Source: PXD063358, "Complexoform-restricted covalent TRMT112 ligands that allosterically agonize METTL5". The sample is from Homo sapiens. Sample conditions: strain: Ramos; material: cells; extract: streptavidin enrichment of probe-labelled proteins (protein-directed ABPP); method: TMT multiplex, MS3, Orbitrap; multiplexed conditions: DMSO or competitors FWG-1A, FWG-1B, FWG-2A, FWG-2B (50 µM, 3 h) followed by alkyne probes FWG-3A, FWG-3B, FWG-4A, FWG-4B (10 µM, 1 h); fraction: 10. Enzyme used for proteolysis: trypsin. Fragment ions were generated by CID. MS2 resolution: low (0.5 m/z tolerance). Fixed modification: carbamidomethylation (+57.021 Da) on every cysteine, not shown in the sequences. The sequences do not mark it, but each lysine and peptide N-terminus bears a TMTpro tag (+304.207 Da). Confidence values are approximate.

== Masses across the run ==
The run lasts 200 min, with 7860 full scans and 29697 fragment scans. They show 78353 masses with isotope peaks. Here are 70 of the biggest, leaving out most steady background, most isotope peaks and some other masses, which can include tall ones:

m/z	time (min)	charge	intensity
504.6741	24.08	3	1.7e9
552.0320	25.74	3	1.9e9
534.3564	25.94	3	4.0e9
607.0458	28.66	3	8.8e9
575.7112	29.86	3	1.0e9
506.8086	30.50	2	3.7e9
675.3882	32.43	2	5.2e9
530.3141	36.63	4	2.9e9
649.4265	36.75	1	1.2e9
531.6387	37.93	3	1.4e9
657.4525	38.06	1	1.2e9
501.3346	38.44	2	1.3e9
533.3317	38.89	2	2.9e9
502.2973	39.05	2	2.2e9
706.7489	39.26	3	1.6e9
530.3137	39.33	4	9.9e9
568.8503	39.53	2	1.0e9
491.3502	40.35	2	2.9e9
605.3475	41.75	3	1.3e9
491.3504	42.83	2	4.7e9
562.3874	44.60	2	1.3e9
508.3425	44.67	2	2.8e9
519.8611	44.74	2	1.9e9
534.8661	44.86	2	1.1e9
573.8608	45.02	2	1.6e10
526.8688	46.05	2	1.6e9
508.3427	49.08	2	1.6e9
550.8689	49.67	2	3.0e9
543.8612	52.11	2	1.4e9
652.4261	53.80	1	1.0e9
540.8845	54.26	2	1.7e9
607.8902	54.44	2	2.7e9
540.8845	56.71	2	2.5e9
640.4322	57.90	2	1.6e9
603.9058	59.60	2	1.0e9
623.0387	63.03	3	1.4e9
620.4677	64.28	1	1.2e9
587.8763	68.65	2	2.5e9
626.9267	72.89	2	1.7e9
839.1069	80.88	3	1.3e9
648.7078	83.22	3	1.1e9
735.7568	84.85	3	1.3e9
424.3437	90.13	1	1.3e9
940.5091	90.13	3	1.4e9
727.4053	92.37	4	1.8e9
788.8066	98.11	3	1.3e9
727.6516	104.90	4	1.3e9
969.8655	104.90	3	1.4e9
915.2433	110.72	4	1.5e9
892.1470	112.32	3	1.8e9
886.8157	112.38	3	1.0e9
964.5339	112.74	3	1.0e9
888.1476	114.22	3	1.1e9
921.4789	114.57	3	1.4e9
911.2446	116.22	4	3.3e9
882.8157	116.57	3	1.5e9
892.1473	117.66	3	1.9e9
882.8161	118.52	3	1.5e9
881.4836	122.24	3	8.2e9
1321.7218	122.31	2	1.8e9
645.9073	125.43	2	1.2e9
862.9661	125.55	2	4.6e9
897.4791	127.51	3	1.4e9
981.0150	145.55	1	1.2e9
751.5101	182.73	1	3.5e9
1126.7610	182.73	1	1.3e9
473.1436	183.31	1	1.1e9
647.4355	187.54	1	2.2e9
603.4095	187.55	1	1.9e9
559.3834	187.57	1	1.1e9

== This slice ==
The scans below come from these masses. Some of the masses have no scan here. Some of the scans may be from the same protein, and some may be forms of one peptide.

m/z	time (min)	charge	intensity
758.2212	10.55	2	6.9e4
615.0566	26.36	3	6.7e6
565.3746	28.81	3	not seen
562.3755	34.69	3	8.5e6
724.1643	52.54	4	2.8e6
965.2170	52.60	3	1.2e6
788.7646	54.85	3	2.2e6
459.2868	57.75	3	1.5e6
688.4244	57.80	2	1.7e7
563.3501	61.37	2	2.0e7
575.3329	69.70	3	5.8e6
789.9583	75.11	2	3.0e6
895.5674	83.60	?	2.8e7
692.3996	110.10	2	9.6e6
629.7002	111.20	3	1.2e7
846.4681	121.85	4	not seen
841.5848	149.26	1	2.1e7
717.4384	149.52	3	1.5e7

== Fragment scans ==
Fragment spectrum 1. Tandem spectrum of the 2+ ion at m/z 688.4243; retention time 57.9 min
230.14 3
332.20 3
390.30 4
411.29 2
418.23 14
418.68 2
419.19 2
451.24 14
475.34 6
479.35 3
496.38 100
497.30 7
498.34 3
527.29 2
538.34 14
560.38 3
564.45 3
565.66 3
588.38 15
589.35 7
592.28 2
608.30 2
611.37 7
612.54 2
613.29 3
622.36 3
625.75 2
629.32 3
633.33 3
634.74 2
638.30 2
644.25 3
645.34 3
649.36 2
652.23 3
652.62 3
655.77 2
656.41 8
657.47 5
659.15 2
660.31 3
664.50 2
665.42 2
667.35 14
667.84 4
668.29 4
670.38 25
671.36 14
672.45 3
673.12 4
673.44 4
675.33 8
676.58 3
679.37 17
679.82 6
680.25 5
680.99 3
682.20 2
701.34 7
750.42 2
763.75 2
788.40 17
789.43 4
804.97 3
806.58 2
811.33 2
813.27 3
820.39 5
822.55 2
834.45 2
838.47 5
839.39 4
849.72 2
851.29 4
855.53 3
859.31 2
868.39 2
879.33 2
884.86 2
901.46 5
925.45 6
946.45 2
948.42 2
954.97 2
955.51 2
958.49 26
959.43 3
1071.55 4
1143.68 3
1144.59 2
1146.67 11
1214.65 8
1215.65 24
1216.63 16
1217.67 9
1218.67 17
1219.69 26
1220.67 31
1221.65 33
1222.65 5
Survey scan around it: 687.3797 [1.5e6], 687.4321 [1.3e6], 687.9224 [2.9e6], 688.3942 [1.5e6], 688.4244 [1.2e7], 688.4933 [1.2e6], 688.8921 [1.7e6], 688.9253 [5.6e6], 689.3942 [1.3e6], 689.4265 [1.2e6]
Proposed sequence: LGLSYSK (confidence 99%)
Matched peaks: y6 = 958.49; parent-H2O^2 = 679.37; y4 = 788.40; b3 = 588.38; y2 = 538.34; y1 = 451.24; b1 = 418.23; b4 = 675.33; y3 = 701.34; b3+i = 589.35; b2 = 475.34; b6 = 925.45; b5-H2O = 820.39; y5 = 901.46; b5 = 838.47; a1 = 390.30; y4+i = 789.43; y6+i = 959.43; a3 = 560.38

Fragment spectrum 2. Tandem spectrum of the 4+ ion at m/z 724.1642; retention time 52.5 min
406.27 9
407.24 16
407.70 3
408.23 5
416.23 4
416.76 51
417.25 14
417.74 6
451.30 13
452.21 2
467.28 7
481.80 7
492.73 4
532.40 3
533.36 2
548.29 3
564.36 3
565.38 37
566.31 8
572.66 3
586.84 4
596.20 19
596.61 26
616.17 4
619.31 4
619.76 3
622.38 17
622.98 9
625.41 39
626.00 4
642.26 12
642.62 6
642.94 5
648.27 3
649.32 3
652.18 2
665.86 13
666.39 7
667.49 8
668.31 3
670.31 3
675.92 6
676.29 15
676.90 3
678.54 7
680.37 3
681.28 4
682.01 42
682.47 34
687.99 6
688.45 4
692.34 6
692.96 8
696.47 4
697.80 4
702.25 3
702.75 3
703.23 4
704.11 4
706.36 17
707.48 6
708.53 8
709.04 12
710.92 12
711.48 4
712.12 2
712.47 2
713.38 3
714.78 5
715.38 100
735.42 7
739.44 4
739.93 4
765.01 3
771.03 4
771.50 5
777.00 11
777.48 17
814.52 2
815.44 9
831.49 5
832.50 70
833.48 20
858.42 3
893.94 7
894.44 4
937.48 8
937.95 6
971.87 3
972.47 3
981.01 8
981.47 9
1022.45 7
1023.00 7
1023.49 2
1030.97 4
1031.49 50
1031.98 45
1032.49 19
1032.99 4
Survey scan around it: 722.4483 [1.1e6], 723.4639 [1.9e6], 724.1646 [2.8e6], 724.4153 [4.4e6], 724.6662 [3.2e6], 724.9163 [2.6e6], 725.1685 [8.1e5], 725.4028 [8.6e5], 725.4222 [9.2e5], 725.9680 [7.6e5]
Proposed sequence: PKQPLASPCQASSTPGLNK (confidence 99%)
Matched peaks: y5 = 832.50; y5^2 = 416.76; b14^2 = 1031.49; y2 = 565.38; y5+i = 833.48; b6^2 = 622.38; y1 = 451.30; b7^2 = 665.86; b13^2 = 981.47; y5-NH3 = 815.44; b12^2 = 937.48; y2+i = 566.31; y4 = 735.42; y1+i = 452.21

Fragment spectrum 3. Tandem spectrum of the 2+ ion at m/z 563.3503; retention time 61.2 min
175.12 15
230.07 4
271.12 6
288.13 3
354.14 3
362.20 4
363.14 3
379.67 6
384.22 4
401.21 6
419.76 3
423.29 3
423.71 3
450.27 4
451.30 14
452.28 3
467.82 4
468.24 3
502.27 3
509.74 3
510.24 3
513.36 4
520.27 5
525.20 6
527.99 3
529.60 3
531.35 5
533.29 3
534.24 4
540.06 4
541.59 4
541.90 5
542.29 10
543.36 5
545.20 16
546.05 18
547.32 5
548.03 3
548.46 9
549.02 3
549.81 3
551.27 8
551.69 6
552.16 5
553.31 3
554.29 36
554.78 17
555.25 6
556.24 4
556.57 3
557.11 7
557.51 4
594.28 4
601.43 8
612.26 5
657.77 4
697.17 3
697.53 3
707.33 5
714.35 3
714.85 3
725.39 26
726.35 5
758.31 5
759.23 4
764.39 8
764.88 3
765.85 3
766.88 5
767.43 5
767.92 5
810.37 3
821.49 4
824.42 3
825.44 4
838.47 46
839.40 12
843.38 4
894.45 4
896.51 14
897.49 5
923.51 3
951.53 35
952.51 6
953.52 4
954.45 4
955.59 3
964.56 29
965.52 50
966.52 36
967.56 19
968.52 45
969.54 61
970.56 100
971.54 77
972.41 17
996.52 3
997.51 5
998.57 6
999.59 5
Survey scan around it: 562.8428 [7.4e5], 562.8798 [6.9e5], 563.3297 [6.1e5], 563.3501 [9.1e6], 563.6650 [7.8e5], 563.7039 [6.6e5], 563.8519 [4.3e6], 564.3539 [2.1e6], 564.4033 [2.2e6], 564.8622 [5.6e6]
Proposed sequence: GYSLLIR (confidence 95%)
Matched peaks: b5 = 838.47; parent-H2O^2 = 554.29; b6 = 951.53; b4 = 725.39; y1 = 175.12; b5+i = 839.40; y5 = 601.43; y6 = 764.39; b6+i = 952.51; y3 = 401.21; y2-NH3 = 271.12; b2 = 525.20; b4+i = 726.35; b4-H2O = 707.33; b3 = 612.26; b1 = 362.20; y3-NH3 = 384.22; b3-H2O = 594.28; y2 = 288.13

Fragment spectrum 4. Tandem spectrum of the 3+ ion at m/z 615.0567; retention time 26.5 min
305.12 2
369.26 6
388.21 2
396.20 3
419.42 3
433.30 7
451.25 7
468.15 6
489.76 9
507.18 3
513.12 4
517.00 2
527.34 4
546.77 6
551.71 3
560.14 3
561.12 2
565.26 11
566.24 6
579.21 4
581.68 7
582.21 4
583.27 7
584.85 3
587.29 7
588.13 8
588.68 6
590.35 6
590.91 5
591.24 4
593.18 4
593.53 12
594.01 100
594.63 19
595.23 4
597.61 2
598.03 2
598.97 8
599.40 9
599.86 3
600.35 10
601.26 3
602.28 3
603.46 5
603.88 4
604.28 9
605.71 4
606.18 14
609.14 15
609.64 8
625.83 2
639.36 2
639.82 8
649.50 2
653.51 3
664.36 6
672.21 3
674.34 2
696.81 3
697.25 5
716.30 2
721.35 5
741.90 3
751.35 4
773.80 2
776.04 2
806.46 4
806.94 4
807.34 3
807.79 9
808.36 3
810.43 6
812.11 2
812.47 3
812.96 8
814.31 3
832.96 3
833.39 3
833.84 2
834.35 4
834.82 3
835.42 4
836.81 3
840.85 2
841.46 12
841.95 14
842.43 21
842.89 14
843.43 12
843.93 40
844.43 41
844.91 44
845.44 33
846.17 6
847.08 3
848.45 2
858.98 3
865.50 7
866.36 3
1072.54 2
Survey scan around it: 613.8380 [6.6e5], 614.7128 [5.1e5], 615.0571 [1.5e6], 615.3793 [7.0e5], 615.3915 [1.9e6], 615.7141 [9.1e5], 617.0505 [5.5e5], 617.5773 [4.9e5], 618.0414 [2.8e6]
Proposed sequence: KQINSVNK (confidence 90%)
Matched peaks: parent-H2O^3 = 609.14; y2 = 565.26; y6^2 or b3^2 = 489.76; y1 = 451.25; y3 = 664.36

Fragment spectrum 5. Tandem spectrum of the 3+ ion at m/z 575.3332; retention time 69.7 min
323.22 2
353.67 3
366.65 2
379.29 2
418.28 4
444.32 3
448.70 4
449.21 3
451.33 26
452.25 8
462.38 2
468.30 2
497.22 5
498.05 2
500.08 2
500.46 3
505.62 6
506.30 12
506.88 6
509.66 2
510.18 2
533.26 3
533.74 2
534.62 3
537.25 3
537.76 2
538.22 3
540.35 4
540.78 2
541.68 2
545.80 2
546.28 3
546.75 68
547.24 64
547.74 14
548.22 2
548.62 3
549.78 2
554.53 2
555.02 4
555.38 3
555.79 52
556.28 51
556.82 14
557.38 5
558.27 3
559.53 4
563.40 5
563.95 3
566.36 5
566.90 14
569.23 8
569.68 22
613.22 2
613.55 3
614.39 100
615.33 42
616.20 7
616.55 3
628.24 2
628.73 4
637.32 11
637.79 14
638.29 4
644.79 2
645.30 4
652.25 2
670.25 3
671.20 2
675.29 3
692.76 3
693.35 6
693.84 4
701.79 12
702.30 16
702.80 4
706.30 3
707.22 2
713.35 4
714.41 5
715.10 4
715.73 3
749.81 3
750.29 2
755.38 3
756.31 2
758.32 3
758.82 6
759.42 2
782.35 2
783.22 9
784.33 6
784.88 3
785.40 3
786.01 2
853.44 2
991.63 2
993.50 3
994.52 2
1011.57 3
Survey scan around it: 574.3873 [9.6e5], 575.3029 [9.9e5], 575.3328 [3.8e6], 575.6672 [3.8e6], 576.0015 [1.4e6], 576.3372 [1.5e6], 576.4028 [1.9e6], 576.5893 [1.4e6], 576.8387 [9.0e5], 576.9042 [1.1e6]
Proposed sequence: IGSGSFGTVYK (confidence 98%)
Matched peaks: y2 = 614.39; b9-H2O^2 = 546.75; b9^2 = 555.79; y2+i = 615.33; y1 = 451.33; parent-H2O^3 = 569.68; b10^2 = 637.79; b8^2 = 506.30; y1+i = 452.25; b8 = 1011.57; b6 = 853.44

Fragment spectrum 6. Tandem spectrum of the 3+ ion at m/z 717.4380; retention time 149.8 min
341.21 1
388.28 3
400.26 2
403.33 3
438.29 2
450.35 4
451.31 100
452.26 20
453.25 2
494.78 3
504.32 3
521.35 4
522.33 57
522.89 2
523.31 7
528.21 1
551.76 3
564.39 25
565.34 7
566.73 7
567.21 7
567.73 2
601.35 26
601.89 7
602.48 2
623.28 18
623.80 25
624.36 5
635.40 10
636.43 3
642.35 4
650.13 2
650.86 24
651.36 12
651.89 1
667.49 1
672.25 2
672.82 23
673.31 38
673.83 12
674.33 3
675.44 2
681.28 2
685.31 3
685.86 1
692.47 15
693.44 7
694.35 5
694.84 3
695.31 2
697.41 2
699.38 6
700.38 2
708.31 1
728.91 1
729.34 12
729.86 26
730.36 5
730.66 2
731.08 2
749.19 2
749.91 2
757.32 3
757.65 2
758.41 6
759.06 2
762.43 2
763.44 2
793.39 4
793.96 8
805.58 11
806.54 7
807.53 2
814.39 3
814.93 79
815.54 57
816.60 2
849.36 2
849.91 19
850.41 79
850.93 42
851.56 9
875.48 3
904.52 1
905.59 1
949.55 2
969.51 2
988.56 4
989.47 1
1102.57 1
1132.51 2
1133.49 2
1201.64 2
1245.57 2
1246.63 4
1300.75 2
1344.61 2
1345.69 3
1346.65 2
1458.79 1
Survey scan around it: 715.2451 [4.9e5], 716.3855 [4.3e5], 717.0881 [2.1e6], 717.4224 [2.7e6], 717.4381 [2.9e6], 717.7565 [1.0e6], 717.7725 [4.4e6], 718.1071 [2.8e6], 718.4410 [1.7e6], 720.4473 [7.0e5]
Proposed sequence: ESQLLLNVVSQLAK (confidence 99%)
Matched peaks: y1 = 451.31; b12^2 = 814.93; y2 = 522.33; y12^2 = 815.54; b13^2 = 850.93; b8^2 = 601.35; b9^2 = 650.86; y1+i = 452.26; y3 = 635.40; b11^2 = 758.41; b2 = 521.35; b6 = 988.56; b7^2 = 551.76; b5 = 875.48; y2-H2O = 504.32; y3+i = 636.43; y6 = 949.55; y4 = 763.44; b8 = 1201.64; b9 = 1300.75; b4 = 762.43; b6+i = 989.47

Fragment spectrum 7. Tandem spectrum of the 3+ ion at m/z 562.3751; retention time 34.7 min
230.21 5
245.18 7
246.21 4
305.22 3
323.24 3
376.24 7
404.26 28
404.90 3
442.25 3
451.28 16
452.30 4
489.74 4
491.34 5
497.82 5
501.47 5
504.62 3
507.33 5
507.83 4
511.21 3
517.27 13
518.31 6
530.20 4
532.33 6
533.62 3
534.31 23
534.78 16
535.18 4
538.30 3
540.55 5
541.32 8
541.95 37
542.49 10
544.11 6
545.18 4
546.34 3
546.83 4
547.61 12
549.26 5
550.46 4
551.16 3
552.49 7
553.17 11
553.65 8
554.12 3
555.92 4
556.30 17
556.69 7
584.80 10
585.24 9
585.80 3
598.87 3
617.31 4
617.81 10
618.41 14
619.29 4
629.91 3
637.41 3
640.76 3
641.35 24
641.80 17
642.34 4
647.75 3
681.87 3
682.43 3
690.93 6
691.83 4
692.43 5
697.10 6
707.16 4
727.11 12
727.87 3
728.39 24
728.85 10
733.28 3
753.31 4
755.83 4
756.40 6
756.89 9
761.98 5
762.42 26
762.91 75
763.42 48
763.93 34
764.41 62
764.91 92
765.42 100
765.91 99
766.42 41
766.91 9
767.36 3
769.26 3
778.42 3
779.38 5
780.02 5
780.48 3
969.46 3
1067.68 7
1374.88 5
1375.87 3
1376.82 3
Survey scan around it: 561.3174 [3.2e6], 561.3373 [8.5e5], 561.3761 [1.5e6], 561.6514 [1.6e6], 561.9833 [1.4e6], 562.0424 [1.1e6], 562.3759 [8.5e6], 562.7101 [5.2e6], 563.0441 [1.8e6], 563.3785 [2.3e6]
Proposed sequence: VITPSKK (confidence 90%)
Matched peaks: b1 = 404.26; y6^2 = 641.35; y4^2 = 534.31; parent-H2O^3 = 556.30; y1 = 451.28; b3 = 618.41; b2 = 517.27; y5^2 = 584.80; b6^2 = 617.81; y4 = 1067.68; a1 = 376.24; b3+i = 619.29; y1+i = 452.30

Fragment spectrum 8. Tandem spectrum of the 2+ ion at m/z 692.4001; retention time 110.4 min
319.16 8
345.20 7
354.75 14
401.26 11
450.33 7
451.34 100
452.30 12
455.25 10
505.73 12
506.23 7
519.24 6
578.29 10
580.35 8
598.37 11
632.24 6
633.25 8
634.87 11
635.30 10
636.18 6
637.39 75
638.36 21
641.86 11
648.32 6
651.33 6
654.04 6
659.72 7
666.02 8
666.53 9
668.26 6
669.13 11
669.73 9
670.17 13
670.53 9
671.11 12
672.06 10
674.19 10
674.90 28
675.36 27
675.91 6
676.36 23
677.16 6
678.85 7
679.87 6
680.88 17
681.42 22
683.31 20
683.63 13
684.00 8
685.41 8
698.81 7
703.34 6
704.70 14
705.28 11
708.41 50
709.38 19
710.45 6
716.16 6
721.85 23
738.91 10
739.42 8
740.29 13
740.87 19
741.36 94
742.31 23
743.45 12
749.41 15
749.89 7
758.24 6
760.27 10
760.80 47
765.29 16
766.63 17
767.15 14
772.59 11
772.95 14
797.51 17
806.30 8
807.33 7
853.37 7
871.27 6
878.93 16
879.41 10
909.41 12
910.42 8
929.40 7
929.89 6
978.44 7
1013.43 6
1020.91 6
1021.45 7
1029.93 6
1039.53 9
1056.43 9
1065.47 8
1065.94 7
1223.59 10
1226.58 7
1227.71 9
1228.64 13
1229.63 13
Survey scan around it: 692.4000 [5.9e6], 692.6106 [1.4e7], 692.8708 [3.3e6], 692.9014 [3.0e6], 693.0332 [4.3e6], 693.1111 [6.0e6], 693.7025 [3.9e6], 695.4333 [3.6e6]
Proposed sequence: TFPFLEGLR (confidence 25%) / anything else (confidence 75%)
Matched peaks: parent-H2O^2 = 683.31; b4 = 797.51; b6 = 1039.53; y3 = 345.20; b6-H2O = 1021.45; y8 = 978.44; b3-H2O = 632.24

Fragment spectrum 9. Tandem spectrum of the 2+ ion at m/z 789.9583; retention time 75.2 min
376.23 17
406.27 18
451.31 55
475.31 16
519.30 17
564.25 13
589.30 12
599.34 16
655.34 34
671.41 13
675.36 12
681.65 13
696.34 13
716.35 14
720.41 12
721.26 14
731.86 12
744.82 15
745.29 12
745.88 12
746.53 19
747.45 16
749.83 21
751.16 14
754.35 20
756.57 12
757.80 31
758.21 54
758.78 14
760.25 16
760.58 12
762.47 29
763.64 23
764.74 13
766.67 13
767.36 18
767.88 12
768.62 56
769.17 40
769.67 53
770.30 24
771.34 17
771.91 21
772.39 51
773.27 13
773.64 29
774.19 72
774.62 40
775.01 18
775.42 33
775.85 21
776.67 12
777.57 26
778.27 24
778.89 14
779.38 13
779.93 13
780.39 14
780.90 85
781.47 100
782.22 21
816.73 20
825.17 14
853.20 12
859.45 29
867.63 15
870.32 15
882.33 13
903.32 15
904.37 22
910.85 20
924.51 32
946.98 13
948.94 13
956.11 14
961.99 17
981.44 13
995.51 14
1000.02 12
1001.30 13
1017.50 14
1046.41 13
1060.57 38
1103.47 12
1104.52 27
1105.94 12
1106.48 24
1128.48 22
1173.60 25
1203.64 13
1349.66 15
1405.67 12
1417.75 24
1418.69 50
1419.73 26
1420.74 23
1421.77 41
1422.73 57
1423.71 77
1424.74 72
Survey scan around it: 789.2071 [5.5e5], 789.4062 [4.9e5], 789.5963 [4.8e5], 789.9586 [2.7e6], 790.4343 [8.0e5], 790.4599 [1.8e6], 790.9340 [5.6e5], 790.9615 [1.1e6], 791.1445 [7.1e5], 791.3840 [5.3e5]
Proposed sequence: TISNGFGFK (confidence 99%)
Matched peaks: parent-H2O^2 = 780.90; y1 = 451.31; y7 = 1060.57; y3 = 655.34; b6 = 924.51; y5 = 859.45; y8 = 1173.60; b1 = 406.27; b2 = 519.30; b7 = 981.44; b4 = 720.41

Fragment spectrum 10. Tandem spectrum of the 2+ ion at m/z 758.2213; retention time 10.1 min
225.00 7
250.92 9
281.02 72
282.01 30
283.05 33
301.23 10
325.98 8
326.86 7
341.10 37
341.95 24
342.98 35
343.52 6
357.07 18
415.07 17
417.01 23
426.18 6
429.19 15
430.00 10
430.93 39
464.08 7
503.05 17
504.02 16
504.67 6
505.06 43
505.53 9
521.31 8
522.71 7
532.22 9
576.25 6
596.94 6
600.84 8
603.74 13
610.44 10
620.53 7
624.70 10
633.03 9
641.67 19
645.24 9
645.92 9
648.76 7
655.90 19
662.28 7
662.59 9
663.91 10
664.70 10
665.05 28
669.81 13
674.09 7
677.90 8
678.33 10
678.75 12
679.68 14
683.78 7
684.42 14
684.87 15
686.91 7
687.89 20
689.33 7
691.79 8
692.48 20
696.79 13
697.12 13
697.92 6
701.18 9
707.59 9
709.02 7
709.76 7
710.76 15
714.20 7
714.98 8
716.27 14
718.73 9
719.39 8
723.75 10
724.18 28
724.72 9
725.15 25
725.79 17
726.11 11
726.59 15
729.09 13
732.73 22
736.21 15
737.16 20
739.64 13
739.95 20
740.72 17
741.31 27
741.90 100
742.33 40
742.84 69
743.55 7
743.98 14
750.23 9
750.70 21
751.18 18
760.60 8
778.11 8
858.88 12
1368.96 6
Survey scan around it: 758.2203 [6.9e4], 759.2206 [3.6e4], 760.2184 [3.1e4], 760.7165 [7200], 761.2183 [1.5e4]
Proposed sequence: unknown

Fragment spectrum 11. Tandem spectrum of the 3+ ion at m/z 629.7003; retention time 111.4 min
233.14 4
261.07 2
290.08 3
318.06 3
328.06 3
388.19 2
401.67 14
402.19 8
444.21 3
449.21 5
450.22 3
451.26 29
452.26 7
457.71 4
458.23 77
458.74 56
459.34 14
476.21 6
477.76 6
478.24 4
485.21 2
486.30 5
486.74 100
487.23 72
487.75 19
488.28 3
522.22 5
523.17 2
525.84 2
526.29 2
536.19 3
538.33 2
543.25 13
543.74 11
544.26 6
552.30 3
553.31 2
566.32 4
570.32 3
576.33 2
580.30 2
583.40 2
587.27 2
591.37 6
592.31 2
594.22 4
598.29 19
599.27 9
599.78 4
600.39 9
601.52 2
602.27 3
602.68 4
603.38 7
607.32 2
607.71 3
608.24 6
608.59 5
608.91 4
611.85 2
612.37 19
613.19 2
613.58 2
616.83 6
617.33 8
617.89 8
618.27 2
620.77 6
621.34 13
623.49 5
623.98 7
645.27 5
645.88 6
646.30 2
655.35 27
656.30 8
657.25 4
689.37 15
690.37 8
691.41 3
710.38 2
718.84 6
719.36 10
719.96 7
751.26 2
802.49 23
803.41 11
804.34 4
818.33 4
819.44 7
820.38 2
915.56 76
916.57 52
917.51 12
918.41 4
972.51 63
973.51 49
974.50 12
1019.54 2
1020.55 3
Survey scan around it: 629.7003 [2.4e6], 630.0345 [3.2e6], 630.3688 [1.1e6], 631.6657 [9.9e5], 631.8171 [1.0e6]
Proposed sequence: ALAELLGPYGM[+15.9949]K (confidence 99%)
Matched peaks: y6^2 or b7^2 = 486.74; b6^2 = 458.23; y5 or b6 = 915.56; y6 = 972.51; y6+i = 973.51; y1 = 451.26; y3 = 655.35; b5 = 802.49; y2 = 598.29; b4 = 689.37; y7^2 = 543.25; b5+i = 803.41; b11^2 = 719.36; y2+i = 599.27; b9^2 = 617.33; b4+i = 690.37; y3+i = 656.30; y1+i = 452.26; y4 = 818.33; y8^2 = 599.78

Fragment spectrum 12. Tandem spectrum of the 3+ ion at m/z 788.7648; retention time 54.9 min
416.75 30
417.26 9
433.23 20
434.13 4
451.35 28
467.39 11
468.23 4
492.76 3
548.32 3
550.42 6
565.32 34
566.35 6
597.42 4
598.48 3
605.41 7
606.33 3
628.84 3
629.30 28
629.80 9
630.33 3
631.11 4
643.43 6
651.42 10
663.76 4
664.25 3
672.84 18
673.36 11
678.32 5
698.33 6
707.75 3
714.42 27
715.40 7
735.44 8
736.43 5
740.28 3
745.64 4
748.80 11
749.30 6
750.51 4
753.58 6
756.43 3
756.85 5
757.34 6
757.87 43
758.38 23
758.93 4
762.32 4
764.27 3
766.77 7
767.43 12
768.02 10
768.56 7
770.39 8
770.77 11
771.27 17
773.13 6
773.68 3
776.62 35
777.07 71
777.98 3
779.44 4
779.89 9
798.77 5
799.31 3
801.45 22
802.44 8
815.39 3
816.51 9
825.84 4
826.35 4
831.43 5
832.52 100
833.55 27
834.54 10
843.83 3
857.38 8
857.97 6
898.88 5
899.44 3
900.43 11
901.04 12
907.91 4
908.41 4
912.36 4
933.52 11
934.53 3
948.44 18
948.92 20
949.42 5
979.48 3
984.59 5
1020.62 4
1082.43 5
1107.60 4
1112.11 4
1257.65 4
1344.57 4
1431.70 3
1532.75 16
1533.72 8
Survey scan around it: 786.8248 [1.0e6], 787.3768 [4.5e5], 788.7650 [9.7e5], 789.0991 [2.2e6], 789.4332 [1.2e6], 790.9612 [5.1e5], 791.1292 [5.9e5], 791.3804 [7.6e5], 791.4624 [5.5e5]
Relative to scan 2, this peptide measures about 529.36 Da lighter. Recurring here: that scan's y1, y2, y4, y5 and y5^2. Shifted by that mass, divided by the ion's charge: that scan's b12^2 to 672.84 (b10^2 here).
Proposed sequence: QPLASPCQASSTPGLNK (confidence 99%)
Matched peaks: y5 = 832.52; b12-H2O^2 = 757.87; y2 = 565.32; y5^2 = 416.75; y1 = 451.35; b9^2 = 629.30; b4 = 714.42; y5+i = 833.55; b5 = 801.45; b1 = 433.23; b10^2 = 672.84; b16-H2O^2 = 948.44; b12 = 1532.75; b15^2 = 900.43; y6^2 = 467.39; y6 = 933.52; b12+i = 1533.72; y4 = 735.44; b5+i = 802.44; b4+i = 715.40; b3 = 643.43; y2+i = 566.35; y4+i = 736.43; y7 = 1020.62; b1+i = 434.13; y8 = 1107.60; b9 = 1257.65; b10 = 1344.57; b11 = 1431.70; y6+i = 934.53; y2-NH3 = 548.32

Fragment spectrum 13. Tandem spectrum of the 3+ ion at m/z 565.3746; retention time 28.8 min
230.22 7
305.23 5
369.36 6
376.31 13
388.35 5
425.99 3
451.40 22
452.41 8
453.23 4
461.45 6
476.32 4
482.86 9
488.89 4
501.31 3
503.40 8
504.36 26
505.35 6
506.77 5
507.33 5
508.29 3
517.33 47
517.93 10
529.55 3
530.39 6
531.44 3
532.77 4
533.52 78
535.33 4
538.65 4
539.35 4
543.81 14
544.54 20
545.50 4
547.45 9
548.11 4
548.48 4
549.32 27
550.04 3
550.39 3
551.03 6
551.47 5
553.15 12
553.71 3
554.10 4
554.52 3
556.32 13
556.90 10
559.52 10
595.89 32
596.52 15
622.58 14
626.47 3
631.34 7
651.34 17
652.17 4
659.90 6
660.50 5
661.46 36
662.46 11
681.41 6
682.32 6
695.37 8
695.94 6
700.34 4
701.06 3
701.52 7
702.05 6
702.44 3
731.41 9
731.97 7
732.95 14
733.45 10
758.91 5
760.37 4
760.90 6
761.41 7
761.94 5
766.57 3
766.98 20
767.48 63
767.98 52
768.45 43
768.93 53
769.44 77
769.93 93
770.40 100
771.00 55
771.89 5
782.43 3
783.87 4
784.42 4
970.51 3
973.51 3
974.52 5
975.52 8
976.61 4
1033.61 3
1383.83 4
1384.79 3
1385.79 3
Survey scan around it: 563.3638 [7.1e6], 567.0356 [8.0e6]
Proposed sequence: AQPKPLK (confidence 90%)
Matched peaks: b4^2 = 517.33; y3 = 661.46; y5^2 = 595.89; b2 = 504.36; y1 = 451.40; b6^2 = 622.58; b1 = 376.31; y3+i = 662.46; b5-H2O^2 = 556.90; parent-H2O^3 = 559.52; y4^2 or y2-NH3 = 547.45; y1+i = 452.41; b2+i = 505.35; a2 = 476.32; b4 = 1033.61

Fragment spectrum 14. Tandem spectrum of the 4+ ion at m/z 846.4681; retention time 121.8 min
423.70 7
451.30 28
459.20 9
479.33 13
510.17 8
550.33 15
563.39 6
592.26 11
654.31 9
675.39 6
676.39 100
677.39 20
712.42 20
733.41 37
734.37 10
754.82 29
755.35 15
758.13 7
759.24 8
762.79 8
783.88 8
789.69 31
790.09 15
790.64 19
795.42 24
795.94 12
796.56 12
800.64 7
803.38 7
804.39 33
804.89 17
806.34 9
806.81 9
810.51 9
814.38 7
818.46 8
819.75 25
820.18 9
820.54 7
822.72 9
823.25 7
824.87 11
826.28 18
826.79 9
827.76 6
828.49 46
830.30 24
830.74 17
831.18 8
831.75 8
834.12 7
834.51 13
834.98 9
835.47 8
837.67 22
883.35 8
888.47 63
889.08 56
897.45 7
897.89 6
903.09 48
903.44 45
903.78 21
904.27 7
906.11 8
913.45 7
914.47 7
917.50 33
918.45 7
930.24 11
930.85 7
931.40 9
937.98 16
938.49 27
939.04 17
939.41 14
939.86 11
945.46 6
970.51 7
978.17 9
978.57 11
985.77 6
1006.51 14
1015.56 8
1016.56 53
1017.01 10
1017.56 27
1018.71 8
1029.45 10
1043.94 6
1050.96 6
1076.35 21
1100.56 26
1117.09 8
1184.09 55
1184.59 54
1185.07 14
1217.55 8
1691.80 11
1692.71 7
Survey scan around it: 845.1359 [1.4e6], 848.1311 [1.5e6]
Proposed sequence: EELGLAVPEEHVWGLLRPVYDPQK (confidence 99%)
Matched peaks: y3 or b3 = 676.39; y12^2 = 888.47; y17^2 = 1184.09; b7 = 1016.56; b21^3 or y21^3 = 903.09; b5-H2O = 828.49; b4 = 733.41; b6 = 917.50; b12^2 = 804.39; y17^3 = 789.69; b11^2 = 754.82; y1 = 451.30; y13^2 = 938.49; b12-H2O^2 or y11^2 = 795.42; y14^2 = 1006.51; b4+i = 734.37; b17^2 = 1117.09; a5 = 818.46; b6+i = 918.45; b2 = 563.39

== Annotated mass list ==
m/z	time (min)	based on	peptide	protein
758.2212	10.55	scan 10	unassigned	-
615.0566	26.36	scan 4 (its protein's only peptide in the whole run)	KQINSVNK	R3HDM1 (rests on one peptide)
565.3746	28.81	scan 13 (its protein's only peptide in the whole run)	AQPKPLK	NUFIP2 (rests on one peptide)
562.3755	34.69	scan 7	VITPSKK	PRORP
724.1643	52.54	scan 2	PKQPLASPCQASSTPGLNK	NUDT8
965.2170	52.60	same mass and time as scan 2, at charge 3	PKQPLASPCQASSTPGLNK	NUDT8
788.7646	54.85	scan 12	QPLASPCQASSTPGLNK	NUDT8
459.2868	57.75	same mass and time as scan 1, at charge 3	LGLSYSK	HPS6
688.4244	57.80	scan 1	LGLSYSK	HPS6
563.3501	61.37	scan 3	GYSLLIR	PRORP
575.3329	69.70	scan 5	IGSGSFGTVYK	RAF1 (or a close relative)
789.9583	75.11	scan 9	TISNGFGFK	RAF1
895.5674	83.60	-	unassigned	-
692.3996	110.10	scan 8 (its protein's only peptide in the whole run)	TFPFLEGLR (only a guess)	SP100 (or a close relative), if the peptide is right (rests on one peptide)
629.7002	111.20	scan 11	ALAELLGPYGM[+15.9949]K	NCKAP1L
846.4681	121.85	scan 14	EELGLAVPEEHVWGLLRPVYDPQK	NUDT8
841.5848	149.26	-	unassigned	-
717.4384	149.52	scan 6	ESQLLLNVVSQLAK	PRORP

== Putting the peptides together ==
- Scans 2, 12 and 14: 3 peptides of Mitochondrial coenzyme A diphosphatase NUDT8 (NUDT8, Q8WV74). These scans cover residues 88-111 and 216-234 of its 236 residues.
- Scans 3, 6 and 7: 3 peptides of Mitochondrial ribonuclease P catalytic subunit (PRORP, O15091). These scans cover residues 212-218, 239-245 and 422-435 of its 583 residues.
- Scans 5 and 9: 2 peptides of RAF proto-oncogene serine/threonine-protein kinase (RAF1, P04049). These scans cover residues 10-18 and 355-365 of its 648 residues. 1 of the peptides could also come from a close relative.